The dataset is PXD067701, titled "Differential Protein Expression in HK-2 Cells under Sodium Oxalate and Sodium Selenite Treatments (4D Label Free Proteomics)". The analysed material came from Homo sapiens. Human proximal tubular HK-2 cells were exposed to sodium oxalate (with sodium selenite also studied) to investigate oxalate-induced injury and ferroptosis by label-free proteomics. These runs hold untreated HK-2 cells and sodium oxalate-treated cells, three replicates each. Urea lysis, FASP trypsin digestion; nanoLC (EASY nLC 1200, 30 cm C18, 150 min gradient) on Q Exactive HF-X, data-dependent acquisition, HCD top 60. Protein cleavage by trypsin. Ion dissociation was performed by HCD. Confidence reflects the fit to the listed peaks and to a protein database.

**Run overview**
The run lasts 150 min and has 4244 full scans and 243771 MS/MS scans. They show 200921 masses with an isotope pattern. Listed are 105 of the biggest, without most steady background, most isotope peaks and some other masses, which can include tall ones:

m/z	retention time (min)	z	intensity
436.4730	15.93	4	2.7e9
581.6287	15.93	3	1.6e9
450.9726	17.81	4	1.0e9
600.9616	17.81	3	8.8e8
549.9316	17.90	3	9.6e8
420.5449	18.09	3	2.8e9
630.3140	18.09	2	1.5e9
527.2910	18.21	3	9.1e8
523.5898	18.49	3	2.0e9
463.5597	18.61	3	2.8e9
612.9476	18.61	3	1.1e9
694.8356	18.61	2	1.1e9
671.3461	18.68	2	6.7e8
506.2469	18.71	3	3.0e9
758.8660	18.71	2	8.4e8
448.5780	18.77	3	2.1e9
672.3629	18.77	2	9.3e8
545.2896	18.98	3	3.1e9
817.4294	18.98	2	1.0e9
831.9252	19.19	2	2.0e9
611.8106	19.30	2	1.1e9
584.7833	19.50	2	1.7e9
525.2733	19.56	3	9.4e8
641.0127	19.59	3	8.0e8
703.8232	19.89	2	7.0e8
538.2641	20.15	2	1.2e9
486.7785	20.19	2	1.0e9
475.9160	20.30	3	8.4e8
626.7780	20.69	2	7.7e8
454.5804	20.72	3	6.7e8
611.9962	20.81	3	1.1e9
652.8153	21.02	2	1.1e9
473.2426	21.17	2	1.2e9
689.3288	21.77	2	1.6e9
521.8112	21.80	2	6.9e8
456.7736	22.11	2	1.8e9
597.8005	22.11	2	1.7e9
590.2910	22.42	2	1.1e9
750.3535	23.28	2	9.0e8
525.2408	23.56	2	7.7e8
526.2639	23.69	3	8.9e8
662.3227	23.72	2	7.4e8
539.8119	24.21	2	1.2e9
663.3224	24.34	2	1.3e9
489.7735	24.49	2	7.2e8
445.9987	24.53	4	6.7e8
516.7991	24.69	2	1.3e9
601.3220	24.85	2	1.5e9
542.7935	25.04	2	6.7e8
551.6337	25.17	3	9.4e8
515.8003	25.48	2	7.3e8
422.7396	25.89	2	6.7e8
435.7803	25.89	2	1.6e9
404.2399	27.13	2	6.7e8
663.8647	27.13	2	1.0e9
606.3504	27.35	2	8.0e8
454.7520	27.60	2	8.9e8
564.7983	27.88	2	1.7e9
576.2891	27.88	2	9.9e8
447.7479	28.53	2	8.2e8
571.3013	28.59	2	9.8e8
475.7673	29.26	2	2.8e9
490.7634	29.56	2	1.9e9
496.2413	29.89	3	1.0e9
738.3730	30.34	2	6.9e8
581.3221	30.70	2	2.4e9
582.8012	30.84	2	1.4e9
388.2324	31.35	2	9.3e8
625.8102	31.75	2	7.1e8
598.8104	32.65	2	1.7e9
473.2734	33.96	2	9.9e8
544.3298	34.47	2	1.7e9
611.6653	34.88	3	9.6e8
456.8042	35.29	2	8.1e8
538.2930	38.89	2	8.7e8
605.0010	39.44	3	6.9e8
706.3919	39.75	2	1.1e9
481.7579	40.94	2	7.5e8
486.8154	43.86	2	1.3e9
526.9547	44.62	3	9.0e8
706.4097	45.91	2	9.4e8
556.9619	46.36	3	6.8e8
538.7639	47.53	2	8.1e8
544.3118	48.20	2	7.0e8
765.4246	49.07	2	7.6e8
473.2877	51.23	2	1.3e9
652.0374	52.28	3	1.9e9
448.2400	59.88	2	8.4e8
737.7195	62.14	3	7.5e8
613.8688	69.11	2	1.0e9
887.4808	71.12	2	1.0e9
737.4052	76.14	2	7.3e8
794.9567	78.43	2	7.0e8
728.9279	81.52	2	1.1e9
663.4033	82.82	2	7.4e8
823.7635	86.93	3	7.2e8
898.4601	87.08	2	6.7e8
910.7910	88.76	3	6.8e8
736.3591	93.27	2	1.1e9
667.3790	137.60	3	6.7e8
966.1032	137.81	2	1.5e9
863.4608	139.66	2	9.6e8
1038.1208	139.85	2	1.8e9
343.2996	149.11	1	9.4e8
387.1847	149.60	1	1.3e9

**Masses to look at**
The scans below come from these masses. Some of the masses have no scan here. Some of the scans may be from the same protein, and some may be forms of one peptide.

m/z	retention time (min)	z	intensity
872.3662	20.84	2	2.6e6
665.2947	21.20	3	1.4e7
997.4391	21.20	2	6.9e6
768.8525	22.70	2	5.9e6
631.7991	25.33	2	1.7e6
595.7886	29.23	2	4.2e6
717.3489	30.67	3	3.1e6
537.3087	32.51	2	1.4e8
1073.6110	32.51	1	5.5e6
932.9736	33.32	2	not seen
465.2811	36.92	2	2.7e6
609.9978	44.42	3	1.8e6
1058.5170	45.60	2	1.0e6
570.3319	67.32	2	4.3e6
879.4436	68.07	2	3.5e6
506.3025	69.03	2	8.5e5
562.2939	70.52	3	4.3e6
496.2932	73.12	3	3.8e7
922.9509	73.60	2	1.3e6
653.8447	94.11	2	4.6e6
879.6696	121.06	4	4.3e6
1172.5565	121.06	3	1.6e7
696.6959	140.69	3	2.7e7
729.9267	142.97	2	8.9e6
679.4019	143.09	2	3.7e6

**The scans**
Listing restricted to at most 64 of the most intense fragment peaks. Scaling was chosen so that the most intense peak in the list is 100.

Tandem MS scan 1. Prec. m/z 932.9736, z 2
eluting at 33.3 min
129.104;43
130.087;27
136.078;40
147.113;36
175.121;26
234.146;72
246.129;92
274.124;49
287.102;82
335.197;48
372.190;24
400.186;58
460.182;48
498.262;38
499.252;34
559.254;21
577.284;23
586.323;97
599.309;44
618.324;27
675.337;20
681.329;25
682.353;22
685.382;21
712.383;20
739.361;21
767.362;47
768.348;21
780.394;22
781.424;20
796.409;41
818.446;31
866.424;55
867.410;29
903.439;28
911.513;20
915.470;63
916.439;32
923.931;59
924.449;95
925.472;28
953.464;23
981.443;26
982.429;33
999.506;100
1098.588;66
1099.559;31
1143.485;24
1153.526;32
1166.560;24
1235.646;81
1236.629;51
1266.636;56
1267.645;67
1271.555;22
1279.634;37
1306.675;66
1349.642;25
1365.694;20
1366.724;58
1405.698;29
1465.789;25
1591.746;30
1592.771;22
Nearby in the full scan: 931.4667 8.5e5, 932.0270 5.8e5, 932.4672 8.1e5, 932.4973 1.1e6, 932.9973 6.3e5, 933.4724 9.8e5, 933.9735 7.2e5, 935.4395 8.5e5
Best candidate: C(cam)IGEVAHVSAEITYTSK (high)
Matched peaks: y1-H2O 129.10; y1-NH3 130.09; imm. Y 136.08; y1 147.11; y2 234.15; a2 246.13; b2 274.12; y3 335.20; b4 460.18; y4 498.26; b5 559.25; b11++ 577.28; y5 599.31; y11++ 618.32; b13-H2O++ 675.34; y6 712.38; a7 739.36; b7 767.36; y15++ 796.41; b8 866.42; prec-NH3++ 924.45; b9 953.46; y9 999.51; y10 1098.59; b11 1153.53; y11 1235.65; b12 1266.64; b12 13C 1267.65; y12 1306.68; b13-H2O 1349.64

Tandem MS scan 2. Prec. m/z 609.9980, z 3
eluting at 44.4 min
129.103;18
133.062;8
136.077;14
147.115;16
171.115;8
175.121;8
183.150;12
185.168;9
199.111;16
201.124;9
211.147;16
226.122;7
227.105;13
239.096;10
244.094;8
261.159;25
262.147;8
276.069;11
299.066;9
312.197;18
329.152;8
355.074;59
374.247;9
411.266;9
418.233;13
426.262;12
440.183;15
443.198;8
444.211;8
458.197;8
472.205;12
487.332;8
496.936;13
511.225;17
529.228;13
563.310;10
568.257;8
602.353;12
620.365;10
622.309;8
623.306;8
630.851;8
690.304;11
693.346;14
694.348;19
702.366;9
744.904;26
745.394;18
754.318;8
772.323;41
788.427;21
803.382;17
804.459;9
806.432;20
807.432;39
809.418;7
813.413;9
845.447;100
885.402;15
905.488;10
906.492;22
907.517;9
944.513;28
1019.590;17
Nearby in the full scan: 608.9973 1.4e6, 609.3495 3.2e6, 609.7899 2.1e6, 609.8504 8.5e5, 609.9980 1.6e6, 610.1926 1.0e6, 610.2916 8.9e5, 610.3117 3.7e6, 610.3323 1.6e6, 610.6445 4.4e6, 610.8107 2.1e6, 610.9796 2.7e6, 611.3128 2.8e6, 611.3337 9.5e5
Best candidate: LPEPMGTANIQLHGPPR (medium)
Matched peaks: y1 175.12; a2 183.15; b2 211.15; a3 312.20; y14+++ 496.94; y5 563.31; y12++ 630.85; b13-NH3++ 693.35; y14++ 744.90; y7 804.46; y15++ 809.42

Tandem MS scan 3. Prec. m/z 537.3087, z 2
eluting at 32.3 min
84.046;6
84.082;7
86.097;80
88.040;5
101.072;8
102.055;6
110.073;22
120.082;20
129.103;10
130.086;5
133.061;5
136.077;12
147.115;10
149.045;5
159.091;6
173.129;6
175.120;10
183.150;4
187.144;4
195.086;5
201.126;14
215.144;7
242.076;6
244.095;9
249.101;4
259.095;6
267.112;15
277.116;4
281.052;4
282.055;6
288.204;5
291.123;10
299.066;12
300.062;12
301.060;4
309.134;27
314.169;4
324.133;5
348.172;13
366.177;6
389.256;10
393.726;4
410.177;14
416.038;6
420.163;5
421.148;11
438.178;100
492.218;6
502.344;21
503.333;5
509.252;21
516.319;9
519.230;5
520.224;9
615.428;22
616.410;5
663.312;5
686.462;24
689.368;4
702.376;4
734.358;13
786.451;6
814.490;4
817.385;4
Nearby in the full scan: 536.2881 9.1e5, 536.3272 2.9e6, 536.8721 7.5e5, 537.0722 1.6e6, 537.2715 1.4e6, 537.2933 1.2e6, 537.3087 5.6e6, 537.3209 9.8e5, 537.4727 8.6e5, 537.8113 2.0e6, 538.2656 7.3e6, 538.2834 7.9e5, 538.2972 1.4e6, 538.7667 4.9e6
Best candidate: GSDQAIITLR (high)
Matched peaks: imm. Q-NH3 84.05; imm. L/I 86.10; imm. D 88.04; imm. Q 101.07; y1 175.12; b3-H2O 242.08; y2 288.20; y3 389.26; y4 502.34; y5 615.43; y6 686.46

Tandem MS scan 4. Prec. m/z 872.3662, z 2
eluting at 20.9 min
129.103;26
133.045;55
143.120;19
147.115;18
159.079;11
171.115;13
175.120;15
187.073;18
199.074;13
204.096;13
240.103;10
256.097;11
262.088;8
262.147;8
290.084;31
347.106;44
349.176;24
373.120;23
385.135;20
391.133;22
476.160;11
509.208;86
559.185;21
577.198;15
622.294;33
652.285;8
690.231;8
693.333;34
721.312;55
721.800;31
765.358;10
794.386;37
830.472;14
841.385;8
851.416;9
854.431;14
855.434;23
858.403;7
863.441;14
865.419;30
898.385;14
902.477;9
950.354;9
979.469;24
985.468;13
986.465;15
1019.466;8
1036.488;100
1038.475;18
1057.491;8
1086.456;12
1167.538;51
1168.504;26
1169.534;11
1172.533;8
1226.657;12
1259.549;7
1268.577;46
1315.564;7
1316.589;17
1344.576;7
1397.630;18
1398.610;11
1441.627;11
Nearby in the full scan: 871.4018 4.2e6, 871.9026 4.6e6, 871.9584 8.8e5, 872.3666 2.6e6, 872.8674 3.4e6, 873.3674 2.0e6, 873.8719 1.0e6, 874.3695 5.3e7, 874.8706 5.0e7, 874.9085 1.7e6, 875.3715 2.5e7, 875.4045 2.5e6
Best candidate: DAC(cam)ETMGNATAIC(cam)SDK (high)
Matched peaks: y1-H2O 129.10; imm. C(cam) 133.05; y1 147.12; a2 159.08; b2 187.07; internal C(cam)E-CO 262.09; y2 262.15; internal C(cam)E 290.08; b3 347.11; y3 349.18; internal C(cam)ET-H2O 373.12; internal C(cam)ET 391.13; y4 509.21; b5-H2O 559.19; b5 577.20; y5 622.29; b6-H2O 690.23; y6 693.33; y7 794.39; y8 865.42; b9 950.35; y9 979.47; y10-NH3 1019.47; y10 1036.49; y11 1167.54; y12 1268.58; y13 1397.63

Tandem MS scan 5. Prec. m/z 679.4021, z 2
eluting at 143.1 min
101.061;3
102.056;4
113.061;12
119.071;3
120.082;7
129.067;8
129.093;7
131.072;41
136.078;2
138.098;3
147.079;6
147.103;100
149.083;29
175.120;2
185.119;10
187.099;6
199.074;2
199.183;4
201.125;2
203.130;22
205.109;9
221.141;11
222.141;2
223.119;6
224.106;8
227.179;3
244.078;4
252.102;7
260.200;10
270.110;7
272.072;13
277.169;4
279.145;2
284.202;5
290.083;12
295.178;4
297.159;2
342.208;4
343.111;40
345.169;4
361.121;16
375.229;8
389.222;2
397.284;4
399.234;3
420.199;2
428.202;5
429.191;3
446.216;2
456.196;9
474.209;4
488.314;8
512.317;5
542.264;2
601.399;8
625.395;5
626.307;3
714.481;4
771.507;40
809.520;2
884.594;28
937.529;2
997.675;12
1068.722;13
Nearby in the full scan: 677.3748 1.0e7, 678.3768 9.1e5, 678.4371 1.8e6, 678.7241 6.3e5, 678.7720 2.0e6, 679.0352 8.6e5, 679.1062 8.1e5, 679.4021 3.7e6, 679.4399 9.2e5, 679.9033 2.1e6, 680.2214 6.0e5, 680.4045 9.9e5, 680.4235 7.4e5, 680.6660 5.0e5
Best candidate: EC(cam)ALLGLLLDLK (high)
Matched peaks: a1 102.06; y2 260.20; b2-H2O 272.07; internal LLG 284.20; b2 290.08; internal LLD 342.21; b3-H2O 343.11; b3 361.12; y3 375.23; internal LLGL 397.28; a4 446.22; b4-H2O 456.20; b4 474.21; y4 488.31; y5 601.40; b6-H2O 626.31; y6 714.48; y7 771.51; y8 884.59; y9 997.68; y10 1068.72

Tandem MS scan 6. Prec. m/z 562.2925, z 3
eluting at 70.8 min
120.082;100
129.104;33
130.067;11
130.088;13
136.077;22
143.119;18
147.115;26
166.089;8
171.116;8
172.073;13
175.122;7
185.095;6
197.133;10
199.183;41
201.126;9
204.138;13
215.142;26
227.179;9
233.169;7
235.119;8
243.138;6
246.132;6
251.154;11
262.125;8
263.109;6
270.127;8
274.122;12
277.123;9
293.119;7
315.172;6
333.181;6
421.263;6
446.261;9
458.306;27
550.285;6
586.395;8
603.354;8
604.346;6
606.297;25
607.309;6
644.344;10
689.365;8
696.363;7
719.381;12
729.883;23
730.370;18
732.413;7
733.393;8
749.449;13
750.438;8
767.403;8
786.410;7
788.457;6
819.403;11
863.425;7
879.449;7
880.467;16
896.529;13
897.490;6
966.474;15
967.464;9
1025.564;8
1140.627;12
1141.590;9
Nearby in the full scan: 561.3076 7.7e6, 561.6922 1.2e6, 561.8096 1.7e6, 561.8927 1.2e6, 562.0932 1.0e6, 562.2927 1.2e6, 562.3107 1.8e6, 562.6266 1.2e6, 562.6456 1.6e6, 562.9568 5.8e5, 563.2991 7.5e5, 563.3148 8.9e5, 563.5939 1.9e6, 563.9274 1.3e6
Best candidate: GILHPGEDFLC(cam)LEGK (medium); GIIHPGEDFLC(cam)LEGK (very low)
The sequence fits with Ile and with Leu.
Matched peaks (top candidate): imm. F 120.08; y1-H2O 129.10; y1-NH3 130.09; a2 143.12; y1 147.12; b2 171.12; y2 204.14; y3-H2O 315.17; y3 333.18; b4 421.26; y4 446.26; y5 606.30; y6 719.38; b8 819.40; b9 966.47

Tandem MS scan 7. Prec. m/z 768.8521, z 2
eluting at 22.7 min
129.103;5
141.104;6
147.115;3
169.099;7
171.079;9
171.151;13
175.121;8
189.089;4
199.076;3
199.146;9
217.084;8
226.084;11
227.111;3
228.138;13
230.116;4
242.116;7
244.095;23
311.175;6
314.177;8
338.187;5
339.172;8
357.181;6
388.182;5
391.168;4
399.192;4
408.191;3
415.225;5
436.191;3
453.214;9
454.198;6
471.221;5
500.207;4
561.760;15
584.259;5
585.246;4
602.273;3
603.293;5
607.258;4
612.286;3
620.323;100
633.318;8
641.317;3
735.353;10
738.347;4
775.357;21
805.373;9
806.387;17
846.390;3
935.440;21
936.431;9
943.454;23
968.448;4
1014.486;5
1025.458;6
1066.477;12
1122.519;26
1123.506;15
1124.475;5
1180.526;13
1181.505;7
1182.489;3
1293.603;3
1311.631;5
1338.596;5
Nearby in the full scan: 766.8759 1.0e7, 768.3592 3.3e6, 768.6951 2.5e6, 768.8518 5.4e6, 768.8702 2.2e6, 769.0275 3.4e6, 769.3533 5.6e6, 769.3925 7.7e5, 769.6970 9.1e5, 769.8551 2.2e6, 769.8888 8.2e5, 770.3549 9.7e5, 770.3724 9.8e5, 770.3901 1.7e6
Best candidate: ENLNMEADPGQYR (high)
Matched peaks: y1 175.12; b2-H2O 226.08; internal NL 228.14; b2 244.10; y2 338.19; b3-H2O 339.17; b3 357.18; b4-H2O 453.21; b4-NH3 454.20; b4 471.22; b5-H2O 584.26; b5-NH3 585.25; b5 602.27; y5-NH3 603.29; y5 620.32; y6 735.35; y7 806.39; y8 935.44; y9 1066.48; y10 1180.53; b11-H2O 1181.51; b11-NH3 1182.49; y11 1293.60

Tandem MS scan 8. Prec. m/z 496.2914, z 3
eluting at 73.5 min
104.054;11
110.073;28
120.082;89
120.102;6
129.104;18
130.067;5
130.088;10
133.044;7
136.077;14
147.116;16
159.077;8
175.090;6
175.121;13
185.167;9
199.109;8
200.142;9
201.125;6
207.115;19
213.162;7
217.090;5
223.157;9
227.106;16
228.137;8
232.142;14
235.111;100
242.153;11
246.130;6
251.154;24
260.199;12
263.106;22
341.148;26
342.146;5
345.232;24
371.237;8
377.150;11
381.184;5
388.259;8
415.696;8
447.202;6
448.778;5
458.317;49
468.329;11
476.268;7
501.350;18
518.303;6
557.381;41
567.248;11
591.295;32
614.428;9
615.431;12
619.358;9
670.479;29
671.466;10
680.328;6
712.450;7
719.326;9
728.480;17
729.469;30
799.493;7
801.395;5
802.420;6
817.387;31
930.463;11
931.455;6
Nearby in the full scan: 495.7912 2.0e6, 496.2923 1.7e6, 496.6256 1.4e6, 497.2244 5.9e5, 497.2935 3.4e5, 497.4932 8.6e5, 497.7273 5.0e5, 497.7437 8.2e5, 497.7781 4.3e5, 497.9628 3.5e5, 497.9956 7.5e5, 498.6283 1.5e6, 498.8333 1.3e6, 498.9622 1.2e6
Best candidate: HLPGADPELVLLGR (high)
Matched peaks: imm. H 110.07; y1 175.12; a2 223.16; y2 232.14; b2 251.15; internal PGAD 341.15; y3 345.23; y8++ 448.78; y4 458.32; b5 476.27; y5 557.38; internal PGADPE 567.25; b6 591.30; b12-H2O++ 619.36; y6 670.48; y7 799.49; b8 817.39; b9 930.46

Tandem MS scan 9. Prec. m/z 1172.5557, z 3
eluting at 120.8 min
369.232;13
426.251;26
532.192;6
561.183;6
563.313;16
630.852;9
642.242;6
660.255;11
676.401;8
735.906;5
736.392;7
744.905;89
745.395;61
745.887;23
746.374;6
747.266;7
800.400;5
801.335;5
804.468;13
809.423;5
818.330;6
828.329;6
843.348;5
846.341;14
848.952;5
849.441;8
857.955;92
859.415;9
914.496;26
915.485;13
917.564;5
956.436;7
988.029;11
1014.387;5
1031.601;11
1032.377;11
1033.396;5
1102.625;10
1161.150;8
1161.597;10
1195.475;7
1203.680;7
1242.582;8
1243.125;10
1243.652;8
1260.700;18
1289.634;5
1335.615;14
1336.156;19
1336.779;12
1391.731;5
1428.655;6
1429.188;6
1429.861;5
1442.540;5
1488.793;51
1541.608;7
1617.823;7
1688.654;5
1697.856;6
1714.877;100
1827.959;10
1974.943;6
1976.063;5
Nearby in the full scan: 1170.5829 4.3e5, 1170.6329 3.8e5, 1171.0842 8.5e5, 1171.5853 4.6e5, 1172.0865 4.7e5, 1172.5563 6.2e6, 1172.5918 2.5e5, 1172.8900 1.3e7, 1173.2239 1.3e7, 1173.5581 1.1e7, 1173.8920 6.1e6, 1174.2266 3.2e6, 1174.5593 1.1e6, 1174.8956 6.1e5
Best candidate: VDSDDQWGEYSC(cam)VFLPEPMGTANIQLHGPPR (high)
Matched peaks: y3 369.23; y4 426.25; b5 532.19; y5 563.31; y12++ 630.85; b6-H2O 642.24; b6 660.26; y6 676.40; y14-H2O++ 735.91; y14-NH3++ 736.39; y14++ 744.91; y15-H2O++ 800.40; y7 804.47; y15++ 809.42; b7-H2O 828.33; b7 846.34; y16-H2O++ 848.95; y16-NH3++ 849.44; y16++ 857.96; y17++ 914.50; y18++ 988.03; b9-H2O 1014.39; y9 1031.60; y10 1102.63; b10 1195.48; y11 1203.68; y12-NH3 1243.65; y12 1260.70; y13 1391.73; b12 1442.54; y14 1488.79; b13 1541.61; y15 1617.82; b14 1688.65; y16-NH3 1697.86; y16 1714.88; y17 1827.96

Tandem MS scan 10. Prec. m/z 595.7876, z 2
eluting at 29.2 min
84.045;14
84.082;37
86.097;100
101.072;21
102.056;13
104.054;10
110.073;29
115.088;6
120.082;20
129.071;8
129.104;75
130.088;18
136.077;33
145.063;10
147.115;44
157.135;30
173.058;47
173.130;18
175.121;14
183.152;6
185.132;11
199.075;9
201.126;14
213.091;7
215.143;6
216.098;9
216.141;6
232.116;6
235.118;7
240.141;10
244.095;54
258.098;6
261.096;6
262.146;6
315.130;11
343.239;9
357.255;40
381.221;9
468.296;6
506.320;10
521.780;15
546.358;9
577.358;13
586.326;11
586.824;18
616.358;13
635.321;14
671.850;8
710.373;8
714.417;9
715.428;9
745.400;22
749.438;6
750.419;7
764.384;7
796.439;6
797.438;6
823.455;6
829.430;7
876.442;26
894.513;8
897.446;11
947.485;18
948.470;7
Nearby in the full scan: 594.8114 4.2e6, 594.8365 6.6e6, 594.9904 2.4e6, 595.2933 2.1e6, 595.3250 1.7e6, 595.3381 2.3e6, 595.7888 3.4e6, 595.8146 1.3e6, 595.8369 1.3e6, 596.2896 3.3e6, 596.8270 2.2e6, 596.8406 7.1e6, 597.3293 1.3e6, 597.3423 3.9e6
Best candidate: DGAAMEMQPLK (high)
Matched peaks: imm. E-H2O 84.05; imm. K-NH3 84.08; imm. L/I 86.10; imm. Q 101.07; imm. E 102.06; imm. M 104.05; y1-H2O 129.10; y1-NH3 130.09; a2 145.06; y1 147.12; b2 173.06; a3 216.10; b3 244.10; b4 315.13; y3 357.26; y5 616.36; y6 745.40; y7 876.44; y8 947.49

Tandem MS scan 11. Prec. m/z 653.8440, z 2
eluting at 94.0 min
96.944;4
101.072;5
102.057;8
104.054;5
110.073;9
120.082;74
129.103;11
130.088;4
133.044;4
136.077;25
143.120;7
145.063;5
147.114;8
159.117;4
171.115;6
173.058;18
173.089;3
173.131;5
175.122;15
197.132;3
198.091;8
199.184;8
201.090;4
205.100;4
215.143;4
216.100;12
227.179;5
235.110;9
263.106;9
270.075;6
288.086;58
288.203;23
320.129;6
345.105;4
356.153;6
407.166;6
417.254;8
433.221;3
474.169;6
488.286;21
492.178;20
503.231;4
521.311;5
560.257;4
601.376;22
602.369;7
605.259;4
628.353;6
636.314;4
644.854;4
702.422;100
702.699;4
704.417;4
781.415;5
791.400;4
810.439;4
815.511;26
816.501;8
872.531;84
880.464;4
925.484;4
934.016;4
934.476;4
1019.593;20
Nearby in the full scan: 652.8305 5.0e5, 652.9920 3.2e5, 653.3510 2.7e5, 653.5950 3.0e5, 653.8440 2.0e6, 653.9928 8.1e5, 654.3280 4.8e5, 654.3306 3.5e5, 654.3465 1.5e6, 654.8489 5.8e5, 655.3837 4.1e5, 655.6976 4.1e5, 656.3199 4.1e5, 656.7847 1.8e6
Best candidate: DGDFGITLAELR (high)
Matched peaks: imm. E 102.06; imm. F 120.08; internal GI-CO 143.12; a2 145.06; internal GI 171.12; b2 173.06; y1 175.12; internal IT-H2O 197.13; internal AE 201.09; internal FG 205.10; internal IT 215.14; internal DF-CO 235.11; internal DF 263.11; b3-H2O 270.08; b3 288.09; y2 288.20; internal GDF 320.13; y3 417.25; b5-H2O 474.17; y4 488.29; b5 492.18; y5 601.38; b6 605.26; y6 702.42; y7 815.51; y8 872.53; y9 1019.59

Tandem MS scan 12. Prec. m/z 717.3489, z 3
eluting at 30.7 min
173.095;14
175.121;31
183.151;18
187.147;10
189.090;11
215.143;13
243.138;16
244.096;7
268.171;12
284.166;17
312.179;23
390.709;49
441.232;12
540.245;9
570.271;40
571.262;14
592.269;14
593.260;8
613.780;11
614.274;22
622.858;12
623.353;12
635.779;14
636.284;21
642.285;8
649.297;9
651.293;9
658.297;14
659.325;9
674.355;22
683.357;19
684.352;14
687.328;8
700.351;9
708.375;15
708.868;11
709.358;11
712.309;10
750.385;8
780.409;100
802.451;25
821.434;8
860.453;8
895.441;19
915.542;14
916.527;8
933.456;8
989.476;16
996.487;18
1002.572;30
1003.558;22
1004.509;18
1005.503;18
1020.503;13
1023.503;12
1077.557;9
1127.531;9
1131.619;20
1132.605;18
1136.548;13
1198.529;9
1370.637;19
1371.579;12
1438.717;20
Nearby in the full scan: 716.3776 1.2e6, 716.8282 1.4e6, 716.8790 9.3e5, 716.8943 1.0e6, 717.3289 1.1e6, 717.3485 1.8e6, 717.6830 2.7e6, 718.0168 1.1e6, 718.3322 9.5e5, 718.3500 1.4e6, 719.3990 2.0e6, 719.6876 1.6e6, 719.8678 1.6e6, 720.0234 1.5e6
Best candidate: ATLEC(cam)HPLTMTDPIEEHR (high)
Matched peaks: b2 173.10; y1 175.12; b3-H2O 268.17; y2 312.18; y6++ 390.71; y3 441.23; y4 570.27; y5 683.36; y6 780.41; y7 895.44; y16++ 989.48; y8 996.49; b9-H2O 1005.50; b9 1023.50; y9 1127.53; b10-H2O 1136.55; b12 1370.64; y12 1438.72

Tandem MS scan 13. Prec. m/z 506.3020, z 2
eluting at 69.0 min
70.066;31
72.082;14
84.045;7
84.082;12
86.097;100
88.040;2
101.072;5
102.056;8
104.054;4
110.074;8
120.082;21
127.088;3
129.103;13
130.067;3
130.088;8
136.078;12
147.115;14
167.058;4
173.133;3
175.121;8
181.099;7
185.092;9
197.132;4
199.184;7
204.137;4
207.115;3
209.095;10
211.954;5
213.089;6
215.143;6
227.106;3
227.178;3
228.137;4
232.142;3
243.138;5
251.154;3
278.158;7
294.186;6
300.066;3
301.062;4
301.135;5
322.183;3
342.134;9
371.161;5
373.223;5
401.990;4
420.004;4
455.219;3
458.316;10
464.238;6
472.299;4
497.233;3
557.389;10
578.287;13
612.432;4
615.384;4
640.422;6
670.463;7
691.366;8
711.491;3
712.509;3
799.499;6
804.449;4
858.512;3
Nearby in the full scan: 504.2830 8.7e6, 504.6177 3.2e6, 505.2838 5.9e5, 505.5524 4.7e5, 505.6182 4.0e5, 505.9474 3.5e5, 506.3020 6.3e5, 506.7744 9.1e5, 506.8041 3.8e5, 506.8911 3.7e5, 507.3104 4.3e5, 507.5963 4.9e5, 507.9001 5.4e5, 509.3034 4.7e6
Compared with scan 8, the neutral mass is about 475.26 Da lighter. The peaks in common include scan 8's y1, y2, y4, y5, y6 and y7.
Best candidate: DPELVLLGR (medium)
Matched peaks: imm. P 70.07; imm. V 72.08; imm. E-H2O 84.05; imm. L/I 86.10; a1 88.04; imm. E 102.06; y1 175.12; a2 185.09; internal LL-CO 199.18; internal PE-H2O 209.10; b2 213.09; internal EL-CO 215.14; internal PE 227.11; internal LL 227.18; y2 232.14; internal EL 243.14; b3 342.13; b4 455.22; y4 458.32; y5 557.39; y6 670.46; y7 799.50

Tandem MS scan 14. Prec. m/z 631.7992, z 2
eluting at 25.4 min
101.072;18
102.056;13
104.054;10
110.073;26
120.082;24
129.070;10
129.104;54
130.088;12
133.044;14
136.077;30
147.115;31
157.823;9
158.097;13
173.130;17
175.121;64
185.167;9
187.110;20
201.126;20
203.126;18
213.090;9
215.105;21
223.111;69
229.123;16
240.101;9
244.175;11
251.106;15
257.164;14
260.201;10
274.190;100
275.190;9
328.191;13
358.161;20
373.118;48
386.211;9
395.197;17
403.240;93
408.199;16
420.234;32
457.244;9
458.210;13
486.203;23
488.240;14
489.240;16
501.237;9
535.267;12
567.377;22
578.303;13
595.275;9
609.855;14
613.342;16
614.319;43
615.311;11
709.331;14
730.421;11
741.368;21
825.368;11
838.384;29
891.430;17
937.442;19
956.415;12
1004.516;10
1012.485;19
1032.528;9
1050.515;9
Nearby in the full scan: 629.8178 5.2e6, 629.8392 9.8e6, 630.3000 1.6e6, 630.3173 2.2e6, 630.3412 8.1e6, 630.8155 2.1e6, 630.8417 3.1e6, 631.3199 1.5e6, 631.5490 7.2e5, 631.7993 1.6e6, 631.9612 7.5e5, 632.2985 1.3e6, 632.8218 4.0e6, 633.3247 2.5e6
Best candidate: SYGDVYGIC(cam)TK (medium)
Matched peaks: y1-H2O 129.10; y1-NH3 130.09; imm. C(cam) 133.04; imm. Y 136.08; y1 147.12; a2 223.11; b2 251.11; y3 408.20; y5 578.30; y6 741.37; y9 1012.49

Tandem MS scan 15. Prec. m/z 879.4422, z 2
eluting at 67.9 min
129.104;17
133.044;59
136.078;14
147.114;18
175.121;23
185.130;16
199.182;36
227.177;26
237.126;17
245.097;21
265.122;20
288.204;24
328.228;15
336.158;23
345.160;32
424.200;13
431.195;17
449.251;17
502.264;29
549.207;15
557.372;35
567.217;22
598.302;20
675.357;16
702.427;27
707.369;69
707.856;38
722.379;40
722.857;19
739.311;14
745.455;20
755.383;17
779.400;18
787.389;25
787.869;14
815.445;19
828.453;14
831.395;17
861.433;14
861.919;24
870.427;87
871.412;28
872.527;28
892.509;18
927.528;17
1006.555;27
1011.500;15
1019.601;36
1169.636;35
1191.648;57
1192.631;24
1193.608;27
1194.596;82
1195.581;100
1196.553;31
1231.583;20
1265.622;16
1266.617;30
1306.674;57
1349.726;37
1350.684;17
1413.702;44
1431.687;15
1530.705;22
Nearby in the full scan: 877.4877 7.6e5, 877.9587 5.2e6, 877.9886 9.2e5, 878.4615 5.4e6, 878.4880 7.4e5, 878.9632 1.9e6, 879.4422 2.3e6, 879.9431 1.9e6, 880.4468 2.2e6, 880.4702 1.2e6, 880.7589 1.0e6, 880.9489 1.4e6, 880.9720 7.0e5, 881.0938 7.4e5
Relative to scan 11, this peptide measures about 451.20 Da heavier. Shared peaks include scan 11's y1, y2, y6, y8 and y9.
Best candidate: EANHDGDFGITLAELR (high)
Matched peaks: y1 175.12; y2 288.20; internal ITL 328.23; b5-H2O 549.21; b5 567.22; y6 702.43; y13++ 722.38; y14++ 779.40; prec-H2O++ 870.43; y8 872.53; y9 1019.60; y11 1191.65; y12 1306.67

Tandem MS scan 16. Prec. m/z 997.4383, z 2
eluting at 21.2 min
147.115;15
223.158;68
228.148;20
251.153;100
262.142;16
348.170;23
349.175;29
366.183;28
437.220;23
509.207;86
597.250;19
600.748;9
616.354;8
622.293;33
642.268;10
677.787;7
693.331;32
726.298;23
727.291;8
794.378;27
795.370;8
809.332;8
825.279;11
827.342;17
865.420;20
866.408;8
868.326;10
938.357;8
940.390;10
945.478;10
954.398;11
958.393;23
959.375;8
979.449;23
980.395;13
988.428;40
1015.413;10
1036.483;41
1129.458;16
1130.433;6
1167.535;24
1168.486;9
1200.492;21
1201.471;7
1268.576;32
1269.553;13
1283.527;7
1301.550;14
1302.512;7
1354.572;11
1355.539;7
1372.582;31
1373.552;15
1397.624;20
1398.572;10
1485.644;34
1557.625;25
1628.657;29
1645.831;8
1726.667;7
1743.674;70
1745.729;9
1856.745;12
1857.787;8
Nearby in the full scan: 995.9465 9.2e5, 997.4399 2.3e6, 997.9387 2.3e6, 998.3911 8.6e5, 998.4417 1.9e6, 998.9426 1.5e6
Against scan 4, this peptide measures about 250.14 Da heavier. The peaks in common include that scan's y6, y7, y8, y9, y10, y11, y12 and y13. Shifted by that mass: that scan's b2 to 437.22 (b4 here), b3 to 597.25 (b5 here), b5 to 827.34 (b7 here), b9 to 1200.49 (b11 here).
Best candidate: HLDAC(cam)ETMGNATAIC(cam)SDK (high)
Matched peaks: y1 147.12; a2 223.16; b2 251.15; y2 262.14; b3-H2O 348.17; y3 349.18; b3 366.18; b4 437.22; y4 509.21; b5 597.25; b11++ 600.75; y5 622.29; b12-H2O++ 642.27; b13-H2O++ 677.79; y6 693.33; b6 726.30; y7 794.38; b7-H2O 809.33; b7 827.34; y8 865.42; b8-H2O 940.39; b8 958.39; y9 979.45; prec-H2O++ 988.43; b9 1015.41; y10 1036.48; b10 1129.46; y11 1167.54; b11 1200.49; y12 1268.58; b12-H2O 1283.53; b12 1301.55; b13-H2O 1354.57; b13-NH3 1355.54; b13 1372.58; y13 1397.62; b14 1485.64; y14 1557.63; y15 1628.66; y16-NH3 1726.67

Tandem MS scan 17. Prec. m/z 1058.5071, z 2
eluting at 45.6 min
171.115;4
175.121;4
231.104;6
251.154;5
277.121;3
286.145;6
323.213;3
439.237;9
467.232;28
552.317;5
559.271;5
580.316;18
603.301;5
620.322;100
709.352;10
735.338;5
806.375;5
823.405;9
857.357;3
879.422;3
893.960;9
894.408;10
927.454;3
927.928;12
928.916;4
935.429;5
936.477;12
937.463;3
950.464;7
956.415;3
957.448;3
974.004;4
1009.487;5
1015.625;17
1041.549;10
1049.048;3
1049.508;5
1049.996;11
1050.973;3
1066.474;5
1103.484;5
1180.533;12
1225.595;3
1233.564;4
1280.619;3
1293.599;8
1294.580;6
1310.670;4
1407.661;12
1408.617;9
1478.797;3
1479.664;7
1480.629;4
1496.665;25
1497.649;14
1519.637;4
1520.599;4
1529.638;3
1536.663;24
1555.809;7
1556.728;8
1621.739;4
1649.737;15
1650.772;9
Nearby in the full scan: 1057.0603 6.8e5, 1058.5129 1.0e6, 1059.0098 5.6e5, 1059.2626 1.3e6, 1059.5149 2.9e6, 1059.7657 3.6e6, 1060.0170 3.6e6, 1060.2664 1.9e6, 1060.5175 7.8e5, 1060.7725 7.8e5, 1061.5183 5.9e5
Relative to scan 7, the neutral mass is about 579.31 Da heavier. Recurring here: that scan's y1, y5, y6, y7, y8, y9, y10 and y11. Moved by the same mass: scan 7's b2 to 823.41 (b7 here), b3 to 936.48 (b8 here).
Best candidate: SELHIENLNMEADPGQYR (high)
Matched peaks: y1 175.12; internal LH 251.15; b4 467.23; a5 552.32; b5 580.32; y5-NH3 603.30; y5 620.32; b6 709.35; y6 735.34; y7 806.38; b7 823.41; y8 935.43; b8 936.48; y16++ 950.46; prec-H2O++ 1049.51; prec-NH3++ 1050.00; y9 1066.47; y10 1180.53; y11 1293.60; y12 1407.66; b13-NH3 1479.66; b13 1496.67; y13-NH3 1519.64; y13 1536.66; y14 1649.74; b15 1650.77

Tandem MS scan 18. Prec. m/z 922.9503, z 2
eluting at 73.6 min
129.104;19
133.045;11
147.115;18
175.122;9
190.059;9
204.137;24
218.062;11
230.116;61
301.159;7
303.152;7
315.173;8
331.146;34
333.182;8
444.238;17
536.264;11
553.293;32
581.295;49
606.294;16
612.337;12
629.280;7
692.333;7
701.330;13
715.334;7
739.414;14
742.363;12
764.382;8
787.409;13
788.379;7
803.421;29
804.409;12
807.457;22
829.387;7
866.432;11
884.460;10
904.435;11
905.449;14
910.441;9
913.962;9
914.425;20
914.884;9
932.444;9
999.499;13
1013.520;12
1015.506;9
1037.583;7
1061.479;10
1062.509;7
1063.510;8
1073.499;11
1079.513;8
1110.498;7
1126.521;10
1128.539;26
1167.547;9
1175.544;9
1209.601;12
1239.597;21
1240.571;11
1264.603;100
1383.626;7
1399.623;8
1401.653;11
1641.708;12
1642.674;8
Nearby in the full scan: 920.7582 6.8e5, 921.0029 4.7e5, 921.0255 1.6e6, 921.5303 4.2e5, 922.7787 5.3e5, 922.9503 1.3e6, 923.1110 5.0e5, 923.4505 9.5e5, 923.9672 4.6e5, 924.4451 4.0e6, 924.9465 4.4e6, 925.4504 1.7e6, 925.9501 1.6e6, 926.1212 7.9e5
Best candidate: C(cam)GILHPGEDFLC(cam)LEGK (medium); C(cam)GIIHPGEDFLC(cam)LEGK (very low)
The sequence fits with Ile and with Leu.
Matched peaks (top candidate): y1-H2O 129.10; a1 133.05; y1 147.12; y2 204.14; b2 218.06; a3 303.15; y3-H2O 315.17; b3 331.15; y3 333.18; b4 444.24; a5 553.29; b5 581.30; y5 606.29; y12-H2O++ 692.33; y12++ 701.33; y7 866.43; prec-NH3++ 914.43; y9 1110.50; b10 1126.52; y10 1167.55; b11 1239.60; y11 1264.60; y12-H2O 1383.63; b12 1399.62; y12 1401.65

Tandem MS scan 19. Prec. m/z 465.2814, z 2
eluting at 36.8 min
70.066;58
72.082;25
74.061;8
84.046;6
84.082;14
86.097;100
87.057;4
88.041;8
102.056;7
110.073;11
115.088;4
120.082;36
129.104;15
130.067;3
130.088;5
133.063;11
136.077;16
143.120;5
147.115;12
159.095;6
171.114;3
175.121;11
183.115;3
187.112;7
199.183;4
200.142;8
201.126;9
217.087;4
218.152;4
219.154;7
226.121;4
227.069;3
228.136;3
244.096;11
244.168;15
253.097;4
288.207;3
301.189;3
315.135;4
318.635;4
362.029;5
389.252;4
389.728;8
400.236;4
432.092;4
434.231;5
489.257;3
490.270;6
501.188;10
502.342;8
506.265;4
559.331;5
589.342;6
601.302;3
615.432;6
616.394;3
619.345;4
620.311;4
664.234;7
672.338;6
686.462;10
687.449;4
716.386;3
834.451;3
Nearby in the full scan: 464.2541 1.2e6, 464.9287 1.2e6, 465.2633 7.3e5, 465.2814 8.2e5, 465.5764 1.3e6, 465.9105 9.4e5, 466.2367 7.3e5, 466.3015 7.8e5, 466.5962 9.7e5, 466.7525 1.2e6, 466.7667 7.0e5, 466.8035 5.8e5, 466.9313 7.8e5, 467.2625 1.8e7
Against scan 3, this peptide measures about 144.05 Da lighter. Shared peaks include scan 3's y1, y2, y3, y4, y5 and y6.
Best candidate: DQAIITLR (medium)
Matched peaks: imm. T 74.06; imm. Q-NH3 84.05; imm. L/I 86.10; a1 88.04; y1 175.12; b2-NH3 227.07; b2 244.10; y2 288.21; b3 315.14; y3 389.25; y4 502.34; y5 615.43; y6 686.46

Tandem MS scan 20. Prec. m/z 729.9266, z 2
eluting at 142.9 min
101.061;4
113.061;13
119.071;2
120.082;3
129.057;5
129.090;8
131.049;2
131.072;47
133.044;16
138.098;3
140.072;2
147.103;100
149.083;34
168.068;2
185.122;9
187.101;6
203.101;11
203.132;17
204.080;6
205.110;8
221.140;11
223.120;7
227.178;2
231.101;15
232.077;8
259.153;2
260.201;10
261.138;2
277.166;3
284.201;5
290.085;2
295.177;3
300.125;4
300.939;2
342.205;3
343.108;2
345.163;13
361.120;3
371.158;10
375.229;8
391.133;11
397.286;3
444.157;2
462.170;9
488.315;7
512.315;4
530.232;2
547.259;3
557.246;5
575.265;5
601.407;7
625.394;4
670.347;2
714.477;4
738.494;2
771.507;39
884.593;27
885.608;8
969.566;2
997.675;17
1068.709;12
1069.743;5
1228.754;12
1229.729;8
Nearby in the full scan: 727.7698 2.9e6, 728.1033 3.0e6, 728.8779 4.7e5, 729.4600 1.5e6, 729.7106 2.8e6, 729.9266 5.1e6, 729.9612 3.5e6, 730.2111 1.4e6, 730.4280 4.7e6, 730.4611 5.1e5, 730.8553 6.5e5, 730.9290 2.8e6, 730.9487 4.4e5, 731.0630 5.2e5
Against scan 5, the neutral mass is about 101.05 Da heavier. Shared peaks include that scan's y3, y4, y5, y6, y7, y8, y9 and y10. Moved by the same mass: that scan's b2 to 391.13 (b3 here), b3 to 462.17 (b4 here), b4 to 575.27 (b5 here).
Best candidate: TEC(cam)ALLGLLLDLK (high)
Matched peaks: imm. C(cam) 133.04; a2 203.10; b2 231.10; y2 260.20; internal LLG 284.20; internal LLD 342.21; internal EC(cam)A-H2O 343.11; internal C(cam)AL 345.16; internal EC(cam)A 361.12; y3 375.23; b3 391.13; internal LLGL 397.29; b4-H2O 444.16; b4 462.17; y4 488.32; a5 547.26; b5-H2O 557.25; b5 575.27; y5 601.41; y6 714.48; y7 771.51; y8 884.59; y9 997.68; y10 1068.71; y11 1228.75

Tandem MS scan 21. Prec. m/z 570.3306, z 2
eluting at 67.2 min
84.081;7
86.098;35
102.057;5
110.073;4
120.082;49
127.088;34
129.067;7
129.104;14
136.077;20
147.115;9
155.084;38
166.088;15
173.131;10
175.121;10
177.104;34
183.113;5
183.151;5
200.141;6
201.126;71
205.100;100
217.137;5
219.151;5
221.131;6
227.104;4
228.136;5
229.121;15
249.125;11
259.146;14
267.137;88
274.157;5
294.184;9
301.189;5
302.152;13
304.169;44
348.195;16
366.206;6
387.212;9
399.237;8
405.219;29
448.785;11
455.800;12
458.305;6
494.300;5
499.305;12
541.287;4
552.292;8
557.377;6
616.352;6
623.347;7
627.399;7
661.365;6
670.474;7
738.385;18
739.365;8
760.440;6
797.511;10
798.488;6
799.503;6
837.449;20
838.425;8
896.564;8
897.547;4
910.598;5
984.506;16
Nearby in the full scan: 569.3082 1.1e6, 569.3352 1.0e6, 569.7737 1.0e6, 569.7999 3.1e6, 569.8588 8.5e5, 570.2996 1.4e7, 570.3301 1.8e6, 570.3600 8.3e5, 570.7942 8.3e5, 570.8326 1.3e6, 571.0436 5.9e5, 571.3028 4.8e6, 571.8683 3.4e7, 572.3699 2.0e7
Against scan 8, this peptide measures about 347.21 Da lighter. The peaks in common include that scan's y1, y4, y5, y6, y7 and y8++. Moved by the same mass: that scan's b5 to 129.07 (b2 here).
Best candidate: GADPELVLLGR (fairly high)
Matched peaks: imm. L/I 86.10; imm. E 102.06; b2 129.07; y1 175.12; y8++ 448.79; y4 458.31; y5 557.38; y6 670.47; y7 799.50; y8 896.56

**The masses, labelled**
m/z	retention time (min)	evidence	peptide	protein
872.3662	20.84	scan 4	DAC(cam)ETMGNATAIC(cam)SDK	ATP2B1 (or a close relative)
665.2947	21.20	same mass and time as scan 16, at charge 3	HLDAC(cam)ETMGNATAIC(cam)SDK	ATP2B1 (or a close relative)
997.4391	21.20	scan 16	HLDAC(cam)ETMGNATAIC(cam)SDK	ATP2B1 (or a close relative)
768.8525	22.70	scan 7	ENLNMEADPGQYR	BSG
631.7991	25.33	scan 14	SYGDVYGIC(cam)TK (uncertain)	ATP2B1, if the peptide is right
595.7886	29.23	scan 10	DGAAMEMQPLK	ATP2B1
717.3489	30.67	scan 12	ATLEC(cam)HPLTMTDPIEEHR	KIF2C
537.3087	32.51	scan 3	GSDQAIITLR	BSG
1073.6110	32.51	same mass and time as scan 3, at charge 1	GSDQAIITLR	BSG
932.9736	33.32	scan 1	C(cam)IGEVAHVSAEITYTSK	ACOT7 (or a close relative)
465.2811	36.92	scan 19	DQAIITLR (uncertain)	BSG, if the peptide is right
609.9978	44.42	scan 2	LPEPMGTANIQLHGPPR (uncertain)	BSG, if the peptide is right
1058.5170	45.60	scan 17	SELHIENLNMEADPGQYR	BSG
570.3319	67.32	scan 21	GADPELVLLGR	SELENOM
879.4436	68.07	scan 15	EANHDGDFGITLAELR	ATP2B1
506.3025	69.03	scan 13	DPELVLLGR (uncertain)	SELENOM, if the peptide is right
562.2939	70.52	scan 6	GILHPGEDFLC(cam)LEGK (I or L uncertain)	ATP2B1 (or a close relative)
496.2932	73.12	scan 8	HLPGADPELVLLGR	SELENOM
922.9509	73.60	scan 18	C(cam)GILHPGEDFLC(cam)LEGK (I or L uncertain)	ATP2B1 (or a close relative)
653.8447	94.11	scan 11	DGDFGITLAELR	ATP2B1
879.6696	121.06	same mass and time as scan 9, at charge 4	VDSDDQWGEYSC(cam)VFLPEPMGTANIQLHGPPR	BSG
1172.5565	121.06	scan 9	VDSDDQWGEYSC(cam)VFLPEPMGTANIQLHGPPR	BSG
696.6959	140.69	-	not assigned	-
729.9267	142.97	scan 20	TEC(cam)ALLGLLLDLK	ATP2B1
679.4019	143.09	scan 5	EC(cam)ALLGLLLDLK	ATP2B1

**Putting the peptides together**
- Scans 3, 7, 9 and 17: 4 peptides of Basigin (BSG, P35613). These scans cover residues 192-222, 283-300 and 308-317 of its 385 residues. Scans 2 and 19 may belong here too.
- Scans 4, 5, 6, 10, 11, 15, 16, 18 and 20: 9 peptides of Plasma membrane calcium-transporting ATPase 1 (ATP2B1, P20020). These scans cover residues 20-35, 327-337, 459-476, 545-557 and 722-737 of its 1220 residues. 4 of the peptides could also come from a close relative. Scan 14 may belong here too.
- Scans 8 and 21: 2 peptides of Selenoprotein M (SELENOM, Q8WWX9). These scans cover residues 74-87 of its 145 residues. Scan 13 may belong here too.